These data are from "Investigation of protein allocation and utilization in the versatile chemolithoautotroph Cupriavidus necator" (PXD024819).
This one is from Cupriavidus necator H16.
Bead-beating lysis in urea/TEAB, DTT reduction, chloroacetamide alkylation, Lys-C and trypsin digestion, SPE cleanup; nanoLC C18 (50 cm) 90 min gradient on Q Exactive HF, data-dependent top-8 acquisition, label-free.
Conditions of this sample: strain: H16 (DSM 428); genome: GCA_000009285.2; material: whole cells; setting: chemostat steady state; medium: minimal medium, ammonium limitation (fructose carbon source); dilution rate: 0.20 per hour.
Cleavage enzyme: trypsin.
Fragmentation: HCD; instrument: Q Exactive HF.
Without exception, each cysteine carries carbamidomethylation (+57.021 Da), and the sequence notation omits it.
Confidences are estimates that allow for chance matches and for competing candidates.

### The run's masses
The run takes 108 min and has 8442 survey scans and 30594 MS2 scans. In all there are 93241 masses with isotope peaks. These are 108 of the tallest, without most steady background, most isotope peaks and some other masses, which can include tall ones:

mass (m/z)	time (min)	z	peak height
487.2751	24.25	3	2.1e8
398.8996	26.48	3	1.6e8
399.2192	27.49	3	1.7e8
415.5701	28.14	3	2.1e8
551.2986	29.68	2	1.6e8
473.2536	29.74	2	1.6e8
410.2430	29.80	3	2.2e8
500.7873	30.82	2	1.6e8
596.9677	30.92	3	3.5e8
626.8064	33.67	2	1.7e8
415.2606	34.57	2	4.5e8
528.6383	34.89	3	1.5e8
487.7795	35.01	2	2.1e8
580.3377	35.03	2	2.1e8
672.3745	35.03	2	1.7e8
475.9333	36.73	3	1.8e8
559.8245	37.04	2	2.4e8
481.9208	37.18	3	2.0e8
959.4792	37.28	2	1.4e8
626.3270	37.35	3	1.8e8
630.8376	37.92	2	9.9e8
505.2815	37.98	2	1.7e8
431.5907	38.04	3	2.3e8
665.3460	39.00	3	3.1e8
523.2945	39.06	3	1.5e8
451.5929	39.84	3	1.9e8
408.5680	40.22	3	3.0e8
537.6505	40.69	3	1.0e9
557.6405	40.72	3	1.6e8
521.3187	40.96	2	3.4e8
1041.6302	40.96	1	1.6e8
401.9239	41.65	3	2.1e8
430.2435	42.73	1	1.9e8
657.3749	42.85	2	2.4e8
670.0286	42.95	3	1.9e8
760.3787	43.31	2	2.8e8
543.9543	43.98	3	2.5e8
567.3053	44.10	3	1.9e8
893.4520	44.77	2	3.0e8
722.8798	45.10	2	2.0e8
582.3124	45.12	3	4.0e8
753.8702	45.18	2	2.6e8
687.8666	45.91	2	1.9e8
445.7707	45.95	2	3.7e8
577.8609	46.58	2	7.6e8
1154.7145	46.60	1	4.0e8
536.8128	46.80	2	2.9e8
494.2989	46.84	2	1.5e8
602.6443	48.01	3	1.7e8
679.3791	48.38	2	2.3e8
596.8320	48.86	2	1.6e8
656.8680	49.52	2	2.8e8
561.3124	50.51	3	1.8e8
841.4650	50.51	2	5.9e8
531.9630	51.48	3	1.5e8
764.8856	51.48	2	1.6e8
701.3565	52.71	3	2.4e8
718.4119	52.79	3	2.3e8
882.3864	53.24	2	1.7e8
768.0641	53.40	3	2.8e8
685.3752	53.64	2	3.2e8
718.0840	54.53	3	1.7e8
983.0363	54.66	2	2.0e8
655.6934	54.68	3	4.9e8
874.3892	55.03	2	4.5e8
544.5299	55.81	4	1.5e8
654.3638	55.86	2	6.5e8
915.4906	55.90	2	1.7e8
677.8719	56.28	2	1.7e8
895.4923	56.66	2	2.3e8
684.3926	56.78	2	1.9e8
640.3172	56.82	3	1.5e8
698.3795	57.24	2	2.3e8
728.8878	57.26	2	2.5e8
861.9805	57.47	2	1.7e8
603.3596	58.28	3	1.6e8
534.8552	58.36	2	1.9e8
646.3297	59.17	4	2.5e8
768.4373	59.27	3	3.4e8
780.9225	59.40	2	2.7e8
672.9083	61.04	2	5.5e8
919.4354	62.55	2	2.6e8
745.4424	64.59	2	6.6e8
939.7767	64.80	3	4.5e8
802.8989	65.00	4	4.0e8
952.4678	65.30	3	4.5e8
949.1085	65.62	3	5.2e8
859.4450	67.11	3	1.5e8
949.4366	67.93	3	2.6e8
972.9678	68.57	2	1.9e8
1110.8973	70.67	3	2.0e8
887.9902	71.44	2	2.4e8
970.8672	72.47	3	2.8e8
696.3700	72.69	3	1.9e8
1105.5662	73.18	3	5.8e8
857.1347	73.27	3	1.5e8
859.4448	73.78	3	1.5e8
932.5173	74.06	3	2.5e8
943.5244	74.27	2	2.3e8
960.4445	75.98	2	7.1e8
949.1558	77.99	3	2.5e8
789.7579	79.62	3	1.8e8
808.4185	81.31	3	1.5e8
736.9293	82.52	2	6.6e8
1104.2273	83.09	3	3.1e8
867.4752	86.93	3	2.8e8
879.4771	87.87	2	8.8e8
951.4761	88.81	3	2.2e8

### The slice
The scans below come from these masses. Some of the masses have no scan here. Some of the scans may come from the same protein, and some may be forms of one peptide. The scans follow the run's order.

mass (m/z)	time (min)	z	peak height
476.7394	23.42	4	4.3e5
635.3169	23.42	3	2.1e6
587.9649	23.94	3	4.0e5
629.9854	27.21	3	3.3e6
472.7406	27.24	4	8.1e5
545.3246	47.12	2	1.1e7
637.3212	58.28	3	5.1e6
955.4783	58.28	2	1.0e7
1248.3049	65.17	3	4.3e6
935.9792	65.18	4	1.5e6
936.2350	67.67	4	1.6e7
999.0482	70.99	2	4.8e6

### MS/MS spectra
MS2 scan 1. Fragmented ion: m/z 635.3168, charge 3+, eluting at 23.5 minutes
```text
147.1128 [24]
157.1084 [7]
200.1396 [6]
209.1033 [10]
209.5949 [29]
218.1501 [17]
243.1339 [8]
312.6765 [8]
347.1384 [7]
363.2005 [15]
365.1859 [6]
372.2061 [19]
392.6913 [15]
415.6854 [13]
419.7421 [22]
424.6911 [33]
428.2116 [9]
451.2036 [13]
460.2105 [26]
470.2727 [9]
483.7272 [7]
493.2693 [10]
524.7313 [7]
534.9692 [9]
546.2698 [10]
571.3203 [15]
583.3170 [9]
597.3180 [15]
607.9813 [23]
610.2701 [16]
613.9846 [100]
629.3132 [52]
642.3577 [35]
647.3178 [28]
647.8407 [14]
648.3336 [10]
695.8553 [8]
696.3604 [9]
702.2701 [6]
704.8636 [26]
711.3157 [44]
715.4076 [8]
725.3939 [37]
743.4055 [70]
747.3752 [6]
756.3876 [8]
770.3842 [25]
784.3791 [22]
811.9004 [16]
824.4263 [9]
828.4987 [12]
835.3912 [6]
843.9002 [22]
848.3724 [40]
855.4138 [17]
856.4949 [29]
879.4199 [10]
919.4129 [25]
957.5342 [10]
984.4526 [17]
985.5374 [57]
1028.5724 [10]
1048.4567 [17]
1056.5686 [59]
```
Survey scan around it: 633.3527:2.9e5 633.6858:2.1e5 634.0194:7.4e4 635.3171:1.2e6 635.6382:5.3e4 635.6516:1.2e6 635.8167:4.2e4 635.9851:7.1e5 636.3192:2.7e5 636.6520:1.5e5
Fragment ions: 147.1128 (y1) | 200.1396 (y2-H2O) | 209.1033 (int AH) | 218.1501 (y2) | 243.1339 (int LE) | 312.6765 (b6-H2O++) | 347.1384 (int TNM) | 363.2005 (b7-H2O++) | 365.1859 (y3) | 372.2061 (b7++) | 392.6913 (y7-CH4SO++) | 415.6854 (y7-H2O++) | 419.7421 (b8-H2O++) | 424.6911 (y7++) | 428.2116 (y8-CH4SO++) | 451.2036 (y8-H2O++) | 460.2105 (y8++) | 470.2727 (b4) | 493.2693 (b9++) | 524.7313 (y9++) | 546.2698 (y5-CH4SO) | 571.3203 (b5) | 597.3180 (b11++) | 610.2701 (y5) | 613.9846 (precursor-CH4SO+++) | 629.3132 (precursor-H2O+++) | 642.3577 (b6) | 647.3178 (y6-CH4SO) | 647.8407 (b12++) | 695.8553 (b13-H2O++) | 696.3604 (b13-H2O++ iso1) | 704.8636 (b13++) | 711.3157 (y6) | 715.4076 (a7) | 725.3939 (b7-H2O) | 743.4055 (b7) | 770.3842 (b14++) | 784.3791 (y7-CH4SO) | 828.4987 (a8) | 835.3912 (b15-NH3++) | 843.9002 (b15++) | 848.3724 (y7) | 855.4138 (y8-CH4SO) | 856.4949 (b8) | 879.4199 (b16++) | 919.4129 (y8) | 957.5342 (a9) | 984.4526 (y9-CH4SO) | 985.5374 (b9) | 1028.5724 (a10) | 1048.4567 (y9) | 1056.5686 (b10)
Shortlist:
* RALETATIEAHTNMM[+15.9949]AK	confident, 98%
Source protein: ABC transporter substrate-binding protein (H16_A3688, Q0K5H6)

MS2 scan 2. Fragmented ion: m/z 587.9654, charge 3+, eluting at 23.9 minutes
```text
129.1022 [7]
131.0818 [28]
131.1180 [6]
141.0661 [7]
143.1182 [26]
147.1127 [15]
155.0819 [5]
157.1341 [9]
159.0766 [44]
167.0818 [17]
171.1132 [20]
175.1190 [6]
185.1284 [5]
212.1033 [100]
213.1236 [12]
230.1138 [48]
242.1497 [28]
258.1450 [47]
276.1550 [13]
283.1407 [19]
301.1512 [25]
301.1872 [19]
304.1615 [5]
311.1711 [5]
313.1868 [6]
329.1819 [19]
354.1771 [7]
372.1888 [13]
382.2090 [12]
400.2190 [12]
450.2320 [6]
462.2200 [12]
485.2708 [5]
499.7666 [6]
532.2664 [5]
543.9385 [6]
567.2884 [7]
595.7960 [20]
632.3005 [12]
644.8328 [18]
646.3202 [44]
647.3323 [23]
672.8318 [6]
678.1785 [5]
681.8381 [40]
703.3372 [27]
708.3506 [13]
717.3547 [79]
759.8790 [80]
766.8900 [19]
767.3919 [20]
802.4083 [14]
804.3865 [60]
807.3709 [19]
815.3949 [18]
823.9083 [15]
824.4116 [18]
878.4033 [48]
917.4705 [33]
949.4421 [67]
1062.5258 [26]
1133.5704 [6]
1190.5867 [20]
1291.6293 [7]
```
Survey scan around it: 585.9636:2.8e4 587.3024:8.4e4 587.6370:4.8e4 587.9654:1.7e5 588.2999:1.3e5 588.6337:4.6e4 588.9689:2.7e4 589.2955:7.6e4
Fragment ions: 129.1022 (y1-H2O) | 131.0818 (a2) | 141.0661 (b2-H2O) | 143.1182 (int AV-CO) | 147.1127 (y1) | 157.1341 (int AL-CO) | 159.0766 (b2) | 171.1132 (int AV) | 185.1284 (int AL) | 212.1033 (b3-H2O) | 230.1138 (b3) | 242.1497 (int AVA) | 258.1450 (y2-H2O) | 276.1550 (y2) | 301.1512 (int AATG) | 301.1872 (a4) | 311.1711 (b4-H2O) | 313.1868 (int AVAA) | 329.1819 (b4) | 372.1888 (int GKGE) | 382.2090 (b5-H2O) | 400.2190 (b5) | 462.2200 (y4) | 567.2884 (y11++) | 595.7960 (y12++) | 646.3202 (y13++) | 647.3323 (y6) | 672.8318 (y14-H2O++) | 681.8381 (y14++) | 708.3506 (y15-H2O++) | 717.3547 (y15++) | 766.8900 (y16++) | 767.3919 (y16++ iso1) | 802.4083 (y17++) | 807.3709 (y7) | 878.4033 (y8) | 949.4421 (y9) | 1062.5258 (y10) | 1133.5704 (y11) | 1190.5867 (y12) | 1291.6293 (y13)
Shortlist:
* ASAVAATGALAACGKGEEK	confident, 99%
Source protein: ABC transporter substrate-binding protein (H16_A3688, Q0K5H6)

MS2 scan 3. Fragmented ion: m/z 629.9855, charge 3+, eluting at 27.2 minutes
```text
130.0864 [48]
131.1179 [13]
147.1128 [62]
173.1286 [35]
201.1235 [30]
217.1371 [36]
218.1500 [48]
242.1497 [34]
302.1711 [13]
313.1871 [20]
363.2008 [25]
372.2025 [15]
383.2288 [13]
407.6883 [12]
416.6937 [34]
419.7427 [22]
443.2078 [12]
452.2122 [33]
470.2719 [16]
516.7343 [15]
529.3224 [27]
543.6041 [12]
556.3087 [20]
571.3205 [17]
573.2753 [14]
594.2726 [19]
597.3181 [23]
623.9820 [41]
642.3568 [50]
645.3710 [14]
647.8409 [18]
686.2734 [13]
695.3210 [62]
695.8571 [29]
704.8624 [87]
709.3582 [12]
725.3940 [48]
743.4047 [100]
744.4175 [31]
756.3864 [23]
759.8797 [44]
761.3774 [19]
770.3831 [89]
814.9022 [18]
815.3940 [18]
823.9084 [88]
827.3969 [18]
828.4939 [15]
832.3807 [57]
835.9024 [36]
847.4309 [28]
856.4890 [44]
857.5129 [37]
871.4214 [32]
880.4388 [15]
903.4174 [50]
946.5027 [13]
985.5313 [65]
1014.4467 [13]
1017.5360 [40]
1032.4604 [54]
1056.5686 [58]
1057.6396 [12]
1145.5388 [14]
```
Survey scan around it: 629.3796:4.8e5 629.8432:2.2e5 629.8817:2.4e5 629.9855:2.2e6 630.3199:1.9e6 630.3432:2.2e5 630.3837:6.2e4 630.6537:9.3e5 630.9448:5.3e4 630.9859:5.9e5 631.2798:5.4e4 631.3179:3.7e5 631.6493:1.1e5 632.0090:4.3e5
Relative to scan 1, this peptide measures about 15.99 Da lighter. The peaks in common include that scan's b9, b10, b11++, b12++, b13++, b14++, y1 and y2. Shifted by that mass, divided by the ion's charge: scan 1's b15++ to 835.9024, b16++ to 871.4214, y5 to 594.2726, y6 to 695.3210, y7 to 832.3807.
Fragment ions: 130.0864 (y1-NH3) | 147.1128 (y1) | 201.1235 (y2-NH3) | 218.1500 (y2) | 363.2008 (b7-H2O++) | 372.2025 (b7++) | 407.6883 (y7-H2O++) | 416.6937 (y7++) | 419.7427 (b8-H2O++) | 443.2078 (y8-H2O++) | 452.2122 (y8++) | 470.2719 (b4) | 516.7343 (y9++) | 571.3205 (b5) | 573.2753 (y10++) | 594.2726 (y5) | 597.3181 (b11++) | 623.9820 (precursor-H2O+++) | 642.3568 (b6) | 647.8409 (b12++) | 695.3210 (y6) | 695.8571 (b13-H2O++) | 704.8624 (b13++) | 725.3940 (b7-H2O) | 743.4047 (b7) | 761.3774 (b14-H2O++) | 770.3831 (b14++) | 827.3969 (b15-NH3++) | 828.4939 (a8) | 832.3807 (y7) | 835.9024 (b15++) | 856.4890 (b8) | 871.4214 (b16++) | 903.4174 (y8) | 985.5313 (b9) | 1014.4467 (y9-H2O) | 1032.4604 (y9) | 1056.5686 (b10) | 1145.5388 (y10)
Shortlist:
* RALETATIEAHTNMMAK	confident, 99%
Source protein: ABC transporter substrate-binding protein (H16_A3688, Q0K5H6)

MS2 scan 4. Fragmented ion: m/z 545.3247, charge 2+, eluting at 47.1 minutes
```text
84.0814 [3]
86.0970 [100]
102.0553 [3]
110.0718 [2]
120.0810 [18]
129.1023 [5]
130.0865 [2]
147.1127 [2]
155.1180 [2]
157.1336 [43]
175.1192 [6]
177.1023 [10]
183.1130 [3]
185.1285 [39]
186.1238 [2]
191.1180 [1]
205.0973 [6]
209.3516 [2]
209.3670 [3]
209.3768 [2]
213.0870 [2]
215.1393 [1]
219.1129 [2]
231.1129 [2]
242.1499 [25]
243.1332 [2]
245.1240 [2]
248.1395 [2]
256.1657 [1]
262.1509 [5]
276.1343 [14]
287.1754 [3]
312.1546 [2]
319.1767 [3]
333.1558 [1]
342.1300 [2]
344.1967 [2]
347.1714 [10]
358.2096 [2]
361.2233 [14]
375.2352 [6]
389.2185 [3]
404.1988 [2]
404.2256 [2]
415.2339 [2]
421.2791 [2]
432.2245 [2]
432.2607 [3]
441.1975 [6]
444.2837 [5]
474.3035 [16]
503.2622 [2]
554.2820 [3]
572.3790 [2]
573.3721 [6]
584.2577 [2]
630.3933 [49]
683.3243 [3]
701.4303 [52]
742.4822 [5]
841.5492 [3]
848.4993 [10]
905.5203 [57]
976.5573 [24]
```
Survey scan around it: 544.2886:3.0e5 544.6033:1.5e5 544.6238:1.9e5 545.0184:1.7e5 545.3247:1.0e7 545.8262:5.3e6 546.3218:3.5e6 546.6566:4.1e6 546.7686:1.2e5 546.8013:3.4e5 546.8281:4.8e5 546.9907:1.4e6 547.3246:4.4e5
Fragment ions: 86.0970 (imm. L/I) | 120.0810 (imm. F) | 157.1336 (a2) | 175.1192 (y1) | 177.1023 (int GF-CO) | 185.1285 (b2) | 191.1180 (int FA-CO) | 205.0973 (int GF) | 219.1129 (int FA) | 242.1499 (b3) | 245.1240 (y2-NH3) | 256.1657 (int GVV) | 262.1509 (y2) | 276.1343 (int AGF) | 333.1558 (int GFAG) | 347.1714 (int AGFA) | 358.2096 (y3-NH3) | 361.2233 (a4) | 375.2352 (y3) | 389.2185 (b4) | 474.3035 (y4) | 573.3721 (y5) | 630.3933 (y6) | 701.4303 (y7) | 848.4993 (y8) | 905.5203 (y9) | 976.5573 (y10)
Shortlist:
* IAGFAGVVLSR	confident, 99%
Source protein: ABC transporter substrate-binding protein (H16_A3688, Q0K5H6)

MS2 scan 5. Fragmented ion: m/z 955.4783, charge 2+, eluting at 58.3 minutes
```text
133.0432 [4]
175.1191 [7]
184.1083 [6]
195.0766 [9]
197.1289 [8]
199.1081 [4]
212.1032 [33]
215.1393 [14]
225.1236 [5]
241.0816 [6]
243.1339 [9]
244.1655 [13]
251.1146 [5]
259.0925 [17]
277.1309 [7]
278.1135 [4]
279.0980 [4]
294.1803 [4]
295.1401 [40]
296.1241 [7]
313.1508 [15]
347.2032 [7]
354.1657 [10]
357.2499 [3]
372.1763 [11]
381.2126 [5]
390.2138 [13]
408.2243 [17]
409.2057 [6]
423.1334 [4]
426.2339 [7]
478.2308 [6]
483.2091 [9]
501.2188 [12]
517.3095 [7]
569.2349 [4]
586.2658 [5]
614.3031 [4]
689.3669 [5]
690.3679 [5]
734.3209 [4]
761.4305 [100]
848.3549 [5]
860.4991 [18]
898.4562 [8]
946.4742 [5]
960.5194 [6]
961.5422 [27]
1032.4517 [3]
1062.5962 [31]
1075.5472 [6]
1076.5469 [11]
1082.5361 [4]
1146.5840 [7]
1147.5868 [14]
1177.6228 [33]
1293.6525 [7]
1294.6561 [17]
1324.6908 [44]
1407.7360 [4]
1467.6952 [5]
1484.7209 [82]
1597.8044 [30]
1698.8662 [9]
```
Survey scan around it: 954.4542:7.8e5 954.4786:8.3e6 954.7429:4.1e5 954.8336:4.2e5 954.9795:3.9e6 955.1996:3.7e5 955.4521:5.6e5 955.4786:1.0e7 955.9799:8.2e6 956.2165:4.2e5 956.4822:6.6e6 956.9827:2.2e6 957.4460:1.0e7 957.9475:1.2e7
Fragment ions: 133.0432 (imm. C(cam)) | 175.1191 (y1) | 184.1083 (a2) | 195.0766 (b2-NH3) | 197.1289 (int VP) | 199.1081 (int PT) | 212.1032 (b2) | 215.1393 (int TL) | 295.1401 (b3-H2O) | 296.1241 (b3-NH3) | 313.1508 (b3) | 347.2032 (y3) | 408.2243 (b4-H2O) | 409.2057 (b4-NH3) | 423.1334 (int CFD) | 426.2339 (b4) | 517.3095 (y5) | 569.2349 (b5-NH3) | 586.2658 (b5) | 734.3209 (int PTLCFD) | 761.4305 (y7) | 848.3549 (b7) | 860.4991 (y8) | 898.4562 (y16++) | 946.4742 (precursor-H2O++) | 961.5422 (y9) | 1032.4517 (b9-H2O) | 1062.5962 (y10) | 1177.6228 (y11) | 1324.6908 (y12) | 1467.6952 (y13-NH3) | 1484.7209 (y13) | 1597.8044 (y14) | 1698.8662 (y15)
Shortlist:
* NPTLCFDTTVPFGLTAR	confident, 99%
Source protein: ABC transporter substrate-binding protein (H16_A3688, Q0K5H6)

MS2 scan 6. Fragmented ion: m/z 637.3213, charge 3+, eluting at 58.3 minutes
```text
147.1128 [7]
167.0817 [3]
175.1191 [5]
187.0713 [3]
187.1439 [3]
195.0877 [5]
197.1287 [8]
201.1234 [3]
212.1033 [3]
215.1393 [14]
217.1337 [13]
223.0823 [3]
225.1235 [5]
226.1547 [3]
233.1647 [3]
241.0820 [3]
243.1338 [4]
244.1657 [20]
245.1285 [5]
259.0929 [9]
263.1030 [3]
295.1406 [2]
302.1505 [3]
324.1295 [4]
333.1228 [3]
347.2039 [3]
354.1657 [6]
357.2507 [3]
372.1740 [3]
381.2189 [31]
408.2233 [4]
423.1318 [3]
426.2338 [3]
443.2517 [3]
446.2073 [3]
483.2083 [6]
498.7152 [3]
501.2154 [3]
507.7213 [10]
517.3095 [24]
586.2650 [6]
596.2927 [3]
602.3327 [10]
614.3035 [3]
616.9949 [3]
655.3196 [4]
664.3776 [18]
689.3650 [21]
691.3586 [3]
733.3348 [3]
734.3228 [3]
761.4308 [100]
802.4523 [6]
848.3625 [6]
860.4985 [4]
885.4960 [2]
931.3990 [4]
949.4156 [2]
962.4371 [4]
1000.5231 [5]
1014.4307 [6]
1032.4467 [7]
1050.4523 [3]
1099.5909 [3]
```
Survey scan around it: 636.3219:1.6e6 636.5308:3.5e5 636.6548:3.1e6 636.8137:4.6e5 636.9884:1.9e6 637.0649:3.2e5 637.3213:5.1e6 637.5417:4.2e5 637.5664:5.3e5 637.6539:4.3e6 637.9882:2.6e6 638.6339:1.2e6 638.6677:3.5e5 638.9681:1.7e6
Same neutral mass as scan 5, at another charge and at about the same time. The peaks in common include that scan's b4, b5, b7, y1, y3, y5, y7 and y8.
Fragment ions: 175.1191 (y1) | 187.1439 (int TL-CO) | 197.1287 (int VP) | 201.1234 (int TV) | 212.1033 (b2) | 215.1393 (int TL) | 217.1337 (int PF-CO) | 245.1285 (int PF) | 263.1030 (int FD) | 295.1406 (b3-H2O) | 302.1505 (int PFG) | 347.2039 (y3) | 381.2189 (y7++) | 408.2233 (b4-H2O) | 423.1318 (int CFD) | 426.2338 (b4) | 517.3095 (y5) | 586.2650 (b5) | 664.3776 (y6) | 733.3348 (b6) | 734.3228 (int PTLCFD) | 761.4308 (y7) | 848.3625 (b7) | 860.4985 (y8) | 931.3990 (b8-H2O) | 949.4156 (b8) | 1032.4467 (b9-H2O) | 1050.4523 (b9)
Shortlist:
* NPTLCFDTTVPFGLTAR	confident, 99%
Source protein: ABC transporter substrate-binding protein (H16_A3688, Q0K5H6)

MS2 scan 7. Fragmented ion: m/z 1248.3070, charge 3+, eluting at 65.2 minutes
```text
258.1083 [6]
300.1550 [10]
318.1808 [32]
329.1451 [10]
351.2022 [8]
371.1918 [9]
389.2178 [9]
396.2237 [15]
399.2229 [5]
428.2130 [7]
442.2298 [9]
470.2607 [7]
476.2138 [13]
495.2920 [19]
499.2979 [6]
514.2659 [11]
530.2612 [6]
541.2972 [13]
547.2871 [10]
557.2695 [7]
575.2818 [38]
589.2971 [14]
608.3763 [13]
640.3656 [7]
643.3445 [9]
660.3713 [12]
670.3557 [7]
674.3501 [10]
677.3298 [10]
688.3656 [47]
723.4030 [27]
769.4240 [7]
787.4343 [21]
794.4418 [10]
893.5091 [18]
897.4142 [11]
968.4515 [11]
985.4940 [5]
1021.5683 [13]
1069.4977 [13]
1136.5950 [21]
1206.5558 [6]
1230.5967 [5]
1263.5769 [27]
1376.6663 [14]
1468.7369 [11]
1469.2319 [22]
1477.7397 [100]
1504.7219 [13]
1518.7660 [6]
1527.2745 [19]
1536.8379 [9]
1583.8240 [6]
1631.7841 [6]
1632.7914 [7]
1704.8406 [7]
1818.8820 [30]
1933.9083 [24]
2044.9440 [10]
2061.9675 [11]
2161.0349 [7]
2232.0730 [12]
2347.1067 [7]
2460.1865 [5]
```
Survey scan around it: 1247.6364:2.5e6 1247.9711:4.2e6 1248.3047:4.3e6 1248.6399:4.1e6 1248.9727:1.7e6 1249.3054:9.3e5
Fragment ions: 258.1083 (int AGE) | 300.1550 (int GEI) | 318.1808 (b3) | 329.1451 (int AAGE) | 351.2022 (y3) | 371.1918 (int AGEI) | 389.2178 (b4) | 396.2237 (int PGLQ) | 399.2229 (int GEIV) | 476.2138 (y8-NH3++) | 495.2920 (int PGLQV) | 514.2659 (y4) | 547.2871 (a6) | 557.2695 (b6-H2O) | 575.2818 (b6) | 608.3763 (int PGLQVL) | 660.3713 (a7) | 670.3557 (b7-H2O) | 677.3298 (y5) | 688.3656 (b7) | 769.4240 (b8-H2O) | 787.4343 (b8) | 897.4142 (y7) | 968.4515 (y8) | 1069.4977 (y9) | 1206.5558 (y10) | 1230.5967 (y22++) | 1263.5769 (y11) | 1376.6663 (y12) | 1468.7369 (y27-H2O++) | 1469.2319 (y27-NH3++) | 1477.7397 (y27++) | 1504.7219 (y13) | 1518.7660 (y28-NH3++) | 1527.2745 (y28++) | 1583.8240 (y29++) | 1704.8406 (y15) | 1818.8820 (y16) | 1933.9083 (y17) | 2044.9440 (y18-NH3) | 2061.9675 (y18) | 2161.0349 (y19) | 2232.0730 (y20) | 2347.1067 (y21) | 2460.1865 (y22)
Shortlist:
* VFAAGEIVPGLQVLDAVQN[+0.9840]NTVQIGHTAGYYYFGK as its M+2 isotope	likely, 75%
* VFAAGEIVPGLQVLDAVQNN[+0.9840]TVQIGHTAGYYYFGK as its M+2 isotope	unlikely, 15%
Source protein: ABC transporter substrate-binding protein (H16_A3688, Q0K5H6)

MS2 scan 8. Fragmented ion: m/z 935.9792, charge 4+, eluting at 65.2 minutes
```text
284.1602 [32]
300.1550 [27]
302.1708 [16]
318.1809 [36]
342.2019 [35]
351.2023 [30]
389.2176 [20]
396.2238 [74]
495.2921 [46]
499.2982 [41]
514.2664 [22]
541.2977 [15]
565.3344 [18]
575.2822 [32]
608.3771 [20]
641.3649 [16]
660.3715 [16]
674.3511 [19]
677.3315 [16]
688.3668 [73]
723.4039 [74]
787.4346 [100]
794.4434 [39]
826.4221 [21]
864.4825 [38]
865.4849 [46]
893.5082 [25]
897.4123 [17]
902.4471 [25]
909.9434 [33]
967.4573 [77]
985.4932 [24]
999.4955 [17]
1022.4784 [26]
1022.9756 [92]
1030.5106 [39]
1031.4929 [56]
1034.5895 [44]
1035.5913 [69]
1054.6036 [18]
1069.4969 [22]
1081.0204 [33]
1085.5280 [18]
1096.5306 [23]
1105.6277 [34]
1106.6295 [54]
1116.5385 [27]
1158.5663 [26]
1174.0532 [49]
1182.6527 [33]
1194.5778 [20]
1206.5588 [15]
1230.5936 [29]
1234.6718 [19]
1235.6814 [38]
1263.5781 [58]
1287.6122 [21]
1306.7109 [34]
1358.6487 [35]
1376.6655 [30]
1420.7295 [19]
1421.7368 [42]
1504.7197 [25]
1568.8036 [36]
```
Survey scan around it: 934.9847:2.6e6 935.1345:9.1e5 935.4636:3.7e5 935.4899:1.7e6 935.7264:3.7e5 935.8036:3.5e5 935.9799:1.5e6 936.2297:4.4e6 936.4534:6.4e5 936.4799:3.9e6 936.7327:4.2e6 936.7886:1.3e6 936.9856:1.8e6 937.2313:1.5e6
Fragment ions: 300.1550 (int GEI) | 318.1809 (b3) | 342.2019 (int EIV) | 351.2023 (y3) | 389.2176 (b4) | 396.2238 (int PGLQ) | 495.2921 (int PGLQV) | 514.2664 (y4) | 575.2822 (b6) | 608.3771 (int PGLQVL) | 660.3715 (a7) | 677.3315 (y5) | 688.3668 (b7) | 787.4346 (b8) | 897.4123 (y7) | 909.9434 (y16++) | 967.4573 (y17++) | 985.4932 (y27+++) | 1022.4784 (y18-H2O++) | 1022.9756 (y18-NH3++) | 1031.4929 (y18++) | 1069.4969 (y9) | 1081.0204 (y19++) | 1116.5385 (y20++) | 1174.0532 (y21++) | 1182.6527 (b12) | 1206.5588 (y10) | 1230.5936 (y22++) | 1263.5781 (y11) | 1358.6487 (y12-H2O) | 1376.6655 (y12) | 1504.7197 (y13)
Shortlist:
* VFAAGEIVPGLQVLDAVQN[+0.9840]NTVQIGHTAGYYYFGK	likely, 65%
* VFAAGEIVPGLQVLDAVQN[+0.9840]NTVQLGHTAGYYYFGK	unlikely, 25%
* VFAAGEIVPGLQVLDAVQNN[+0.9840]TVQIGHTAGYYYFGK	unlikely, 5%
Source protein: ABC transporter substrate-binding protein (H16_A3688, Q0K5H6)

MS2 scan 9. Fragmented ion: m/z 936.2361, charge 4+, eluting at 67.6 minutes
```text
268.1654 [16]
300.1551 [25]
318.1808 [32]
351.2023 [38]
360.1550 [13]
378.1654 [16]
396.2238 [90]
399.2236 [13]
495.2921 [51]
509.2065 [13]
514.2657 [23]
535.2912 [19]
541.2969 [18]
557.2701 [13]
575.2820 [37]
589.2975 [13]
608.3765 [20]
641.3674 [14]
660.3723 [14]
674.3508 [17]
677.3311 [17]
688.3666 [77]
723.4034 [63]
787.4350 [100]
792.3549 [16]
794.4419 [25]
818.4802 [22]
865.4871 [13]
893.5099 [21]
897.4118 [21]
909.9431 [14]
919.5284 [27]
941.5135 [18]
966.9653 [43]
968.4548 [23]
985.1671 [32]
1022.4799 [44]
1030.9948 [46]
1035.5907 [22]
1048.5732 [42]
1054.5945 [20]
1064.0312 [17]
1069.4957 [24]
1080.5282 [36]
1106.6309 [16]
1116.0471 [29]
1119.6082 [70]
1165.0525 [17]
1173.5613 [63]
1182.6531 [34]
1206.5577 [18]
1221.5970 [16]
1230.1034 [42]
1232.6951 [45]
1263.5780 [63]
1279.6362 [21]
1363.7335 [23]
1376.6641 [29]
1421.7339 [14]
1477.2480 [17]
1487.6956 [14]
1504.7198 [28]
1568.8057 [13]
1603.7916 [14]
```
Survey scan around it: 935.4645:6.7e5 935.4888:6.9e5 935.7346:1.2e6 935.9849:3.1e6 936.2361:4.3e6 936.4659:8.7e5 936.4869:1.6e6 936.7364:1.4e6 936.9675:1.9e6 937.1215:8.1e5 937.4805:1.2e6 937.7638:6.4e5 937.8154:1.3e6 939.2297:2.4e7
Fragment ions: 268.1654 (int PGL) | 300.1551 (int GEI) | 318.1808 (b3) | 351.2023 (y3) | 396.2238 (int PGLQ) | 399.2236 (int GEIV) | 495.2921 (int PGLQV) | 514.2657 (y4) | 557.2701 (b6-H2O) | 575.2820 (b6) | 608.3765 (int PGLQVL) | 660.3723 (a7) | 677.3311 (y5) | 688.3666 (b7) | 787.4350 (b8) | 897.4118 (y7) | 909.9431 (y16++) | 941.5135 (b10) | 966.9653 (y17++) | 968.4548 (y8) | 985.1671 (y27+++) | 1022.4799 (y18-NH3++) | 1030.9948 (y18++) | 1054.5945 (b11) | 1069.4957 (y9) | 1080.5282 (y19++) | 1116.0471 (y20++) | 1165.0525 (y21-NH3++) | 1173.5613 (y21++) | 1182.6531 (b12) | 1206.5577 (y10) | 1221.5970 (y22-NH3++) | 1230.1034 (y22++) | 1263.5780 (y11) | 1279.6362 (y23++) | 1376.6641 (y12) | 1477.2480 (y27++) | 1487.6956 (y13-NH3) | 1504.7198 (y13) | 1603.7916 (y14)
Shortlist:
* VFAAGEIVPGLQVLDAVQNNTVQIGHTAGYYYFGK as its M+2 isotope	likely, 70%
* VFAAGEIVPGLQVLDAVQNNTVQLGHTAGYYYFGK as its M+2 isotope	unlikely, 30%
Source protein: ABC transporter substrate-binding protein (H16_A3688, Q0K5H6)

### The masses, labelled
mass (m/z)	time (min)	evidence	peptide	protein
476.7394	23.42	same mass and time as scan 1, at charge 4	RALETATIEAHTNMM[+15.9949]AK	ABC transporter substrate-binding protein (Q0K5H6)
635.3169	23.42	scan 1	RALETATIEAHTNMM[+15.9949]AK	ABC transporter substrate-binding protein (Q0K5H6)
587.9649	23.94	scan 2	ASAVAATGALAACGKGEEK	ABC transporter substrate-binding protein (Q0K5H6)
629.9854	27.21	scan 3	RALETATIEAHTNMMAK	ABC transporter substrate-binding protein (Q0K5H6)
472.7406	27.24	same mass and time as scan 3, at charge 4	RALETATIEAHTNMMAK	ABC transporter substrate-binding protein (Q0K5H6)
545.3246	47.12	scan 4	IAGFAGVVLSR	ABC transporter substrate-binding protein (Q0K5H6)
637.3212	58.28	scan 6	NPTLCFDTTVPFGLTAR	ABC transporter substrate-binding protein (Q0K5H6)
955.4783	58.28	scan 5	NPTLCFDTTVPFGLTAR	ABC transporter substrate-binding protein (Q0K5H6)
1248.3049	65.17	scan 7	VFAAGEIVPGLQVLDAVQN[+0.9840]NTVQIGHTAGYYYFGK as its M+2 isotope (uncertain)	ABC transporter substrate-binding protein (Q0K5H6)
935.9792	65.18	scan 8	VFAAGEIVPGLQVLDAVQN[+0.9840]NTVQIGHTAGYYYFGK (site uncertain)	ABC transporter substrate-binding protein (Q0K5H6)
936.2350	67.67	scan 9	VFAAGEIVPGLQVLDAVQNNTVQIGHTAGYYYFGK as its M+2 isotope (I or L uncertain)	ABC transporter substrate-binding protein (Q0K5H6)
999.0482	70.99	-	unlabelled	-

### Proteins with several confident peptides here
- Scans 1, 2, 3, 4, 5, 6, 7, 8 and 9: 5 peptides of ABC transporter substrate-binding protein (H16_A3688, Q0K5H6). These scans cover residues 10-28, 87-138, 195-205 and 280-296 of its 378 residues.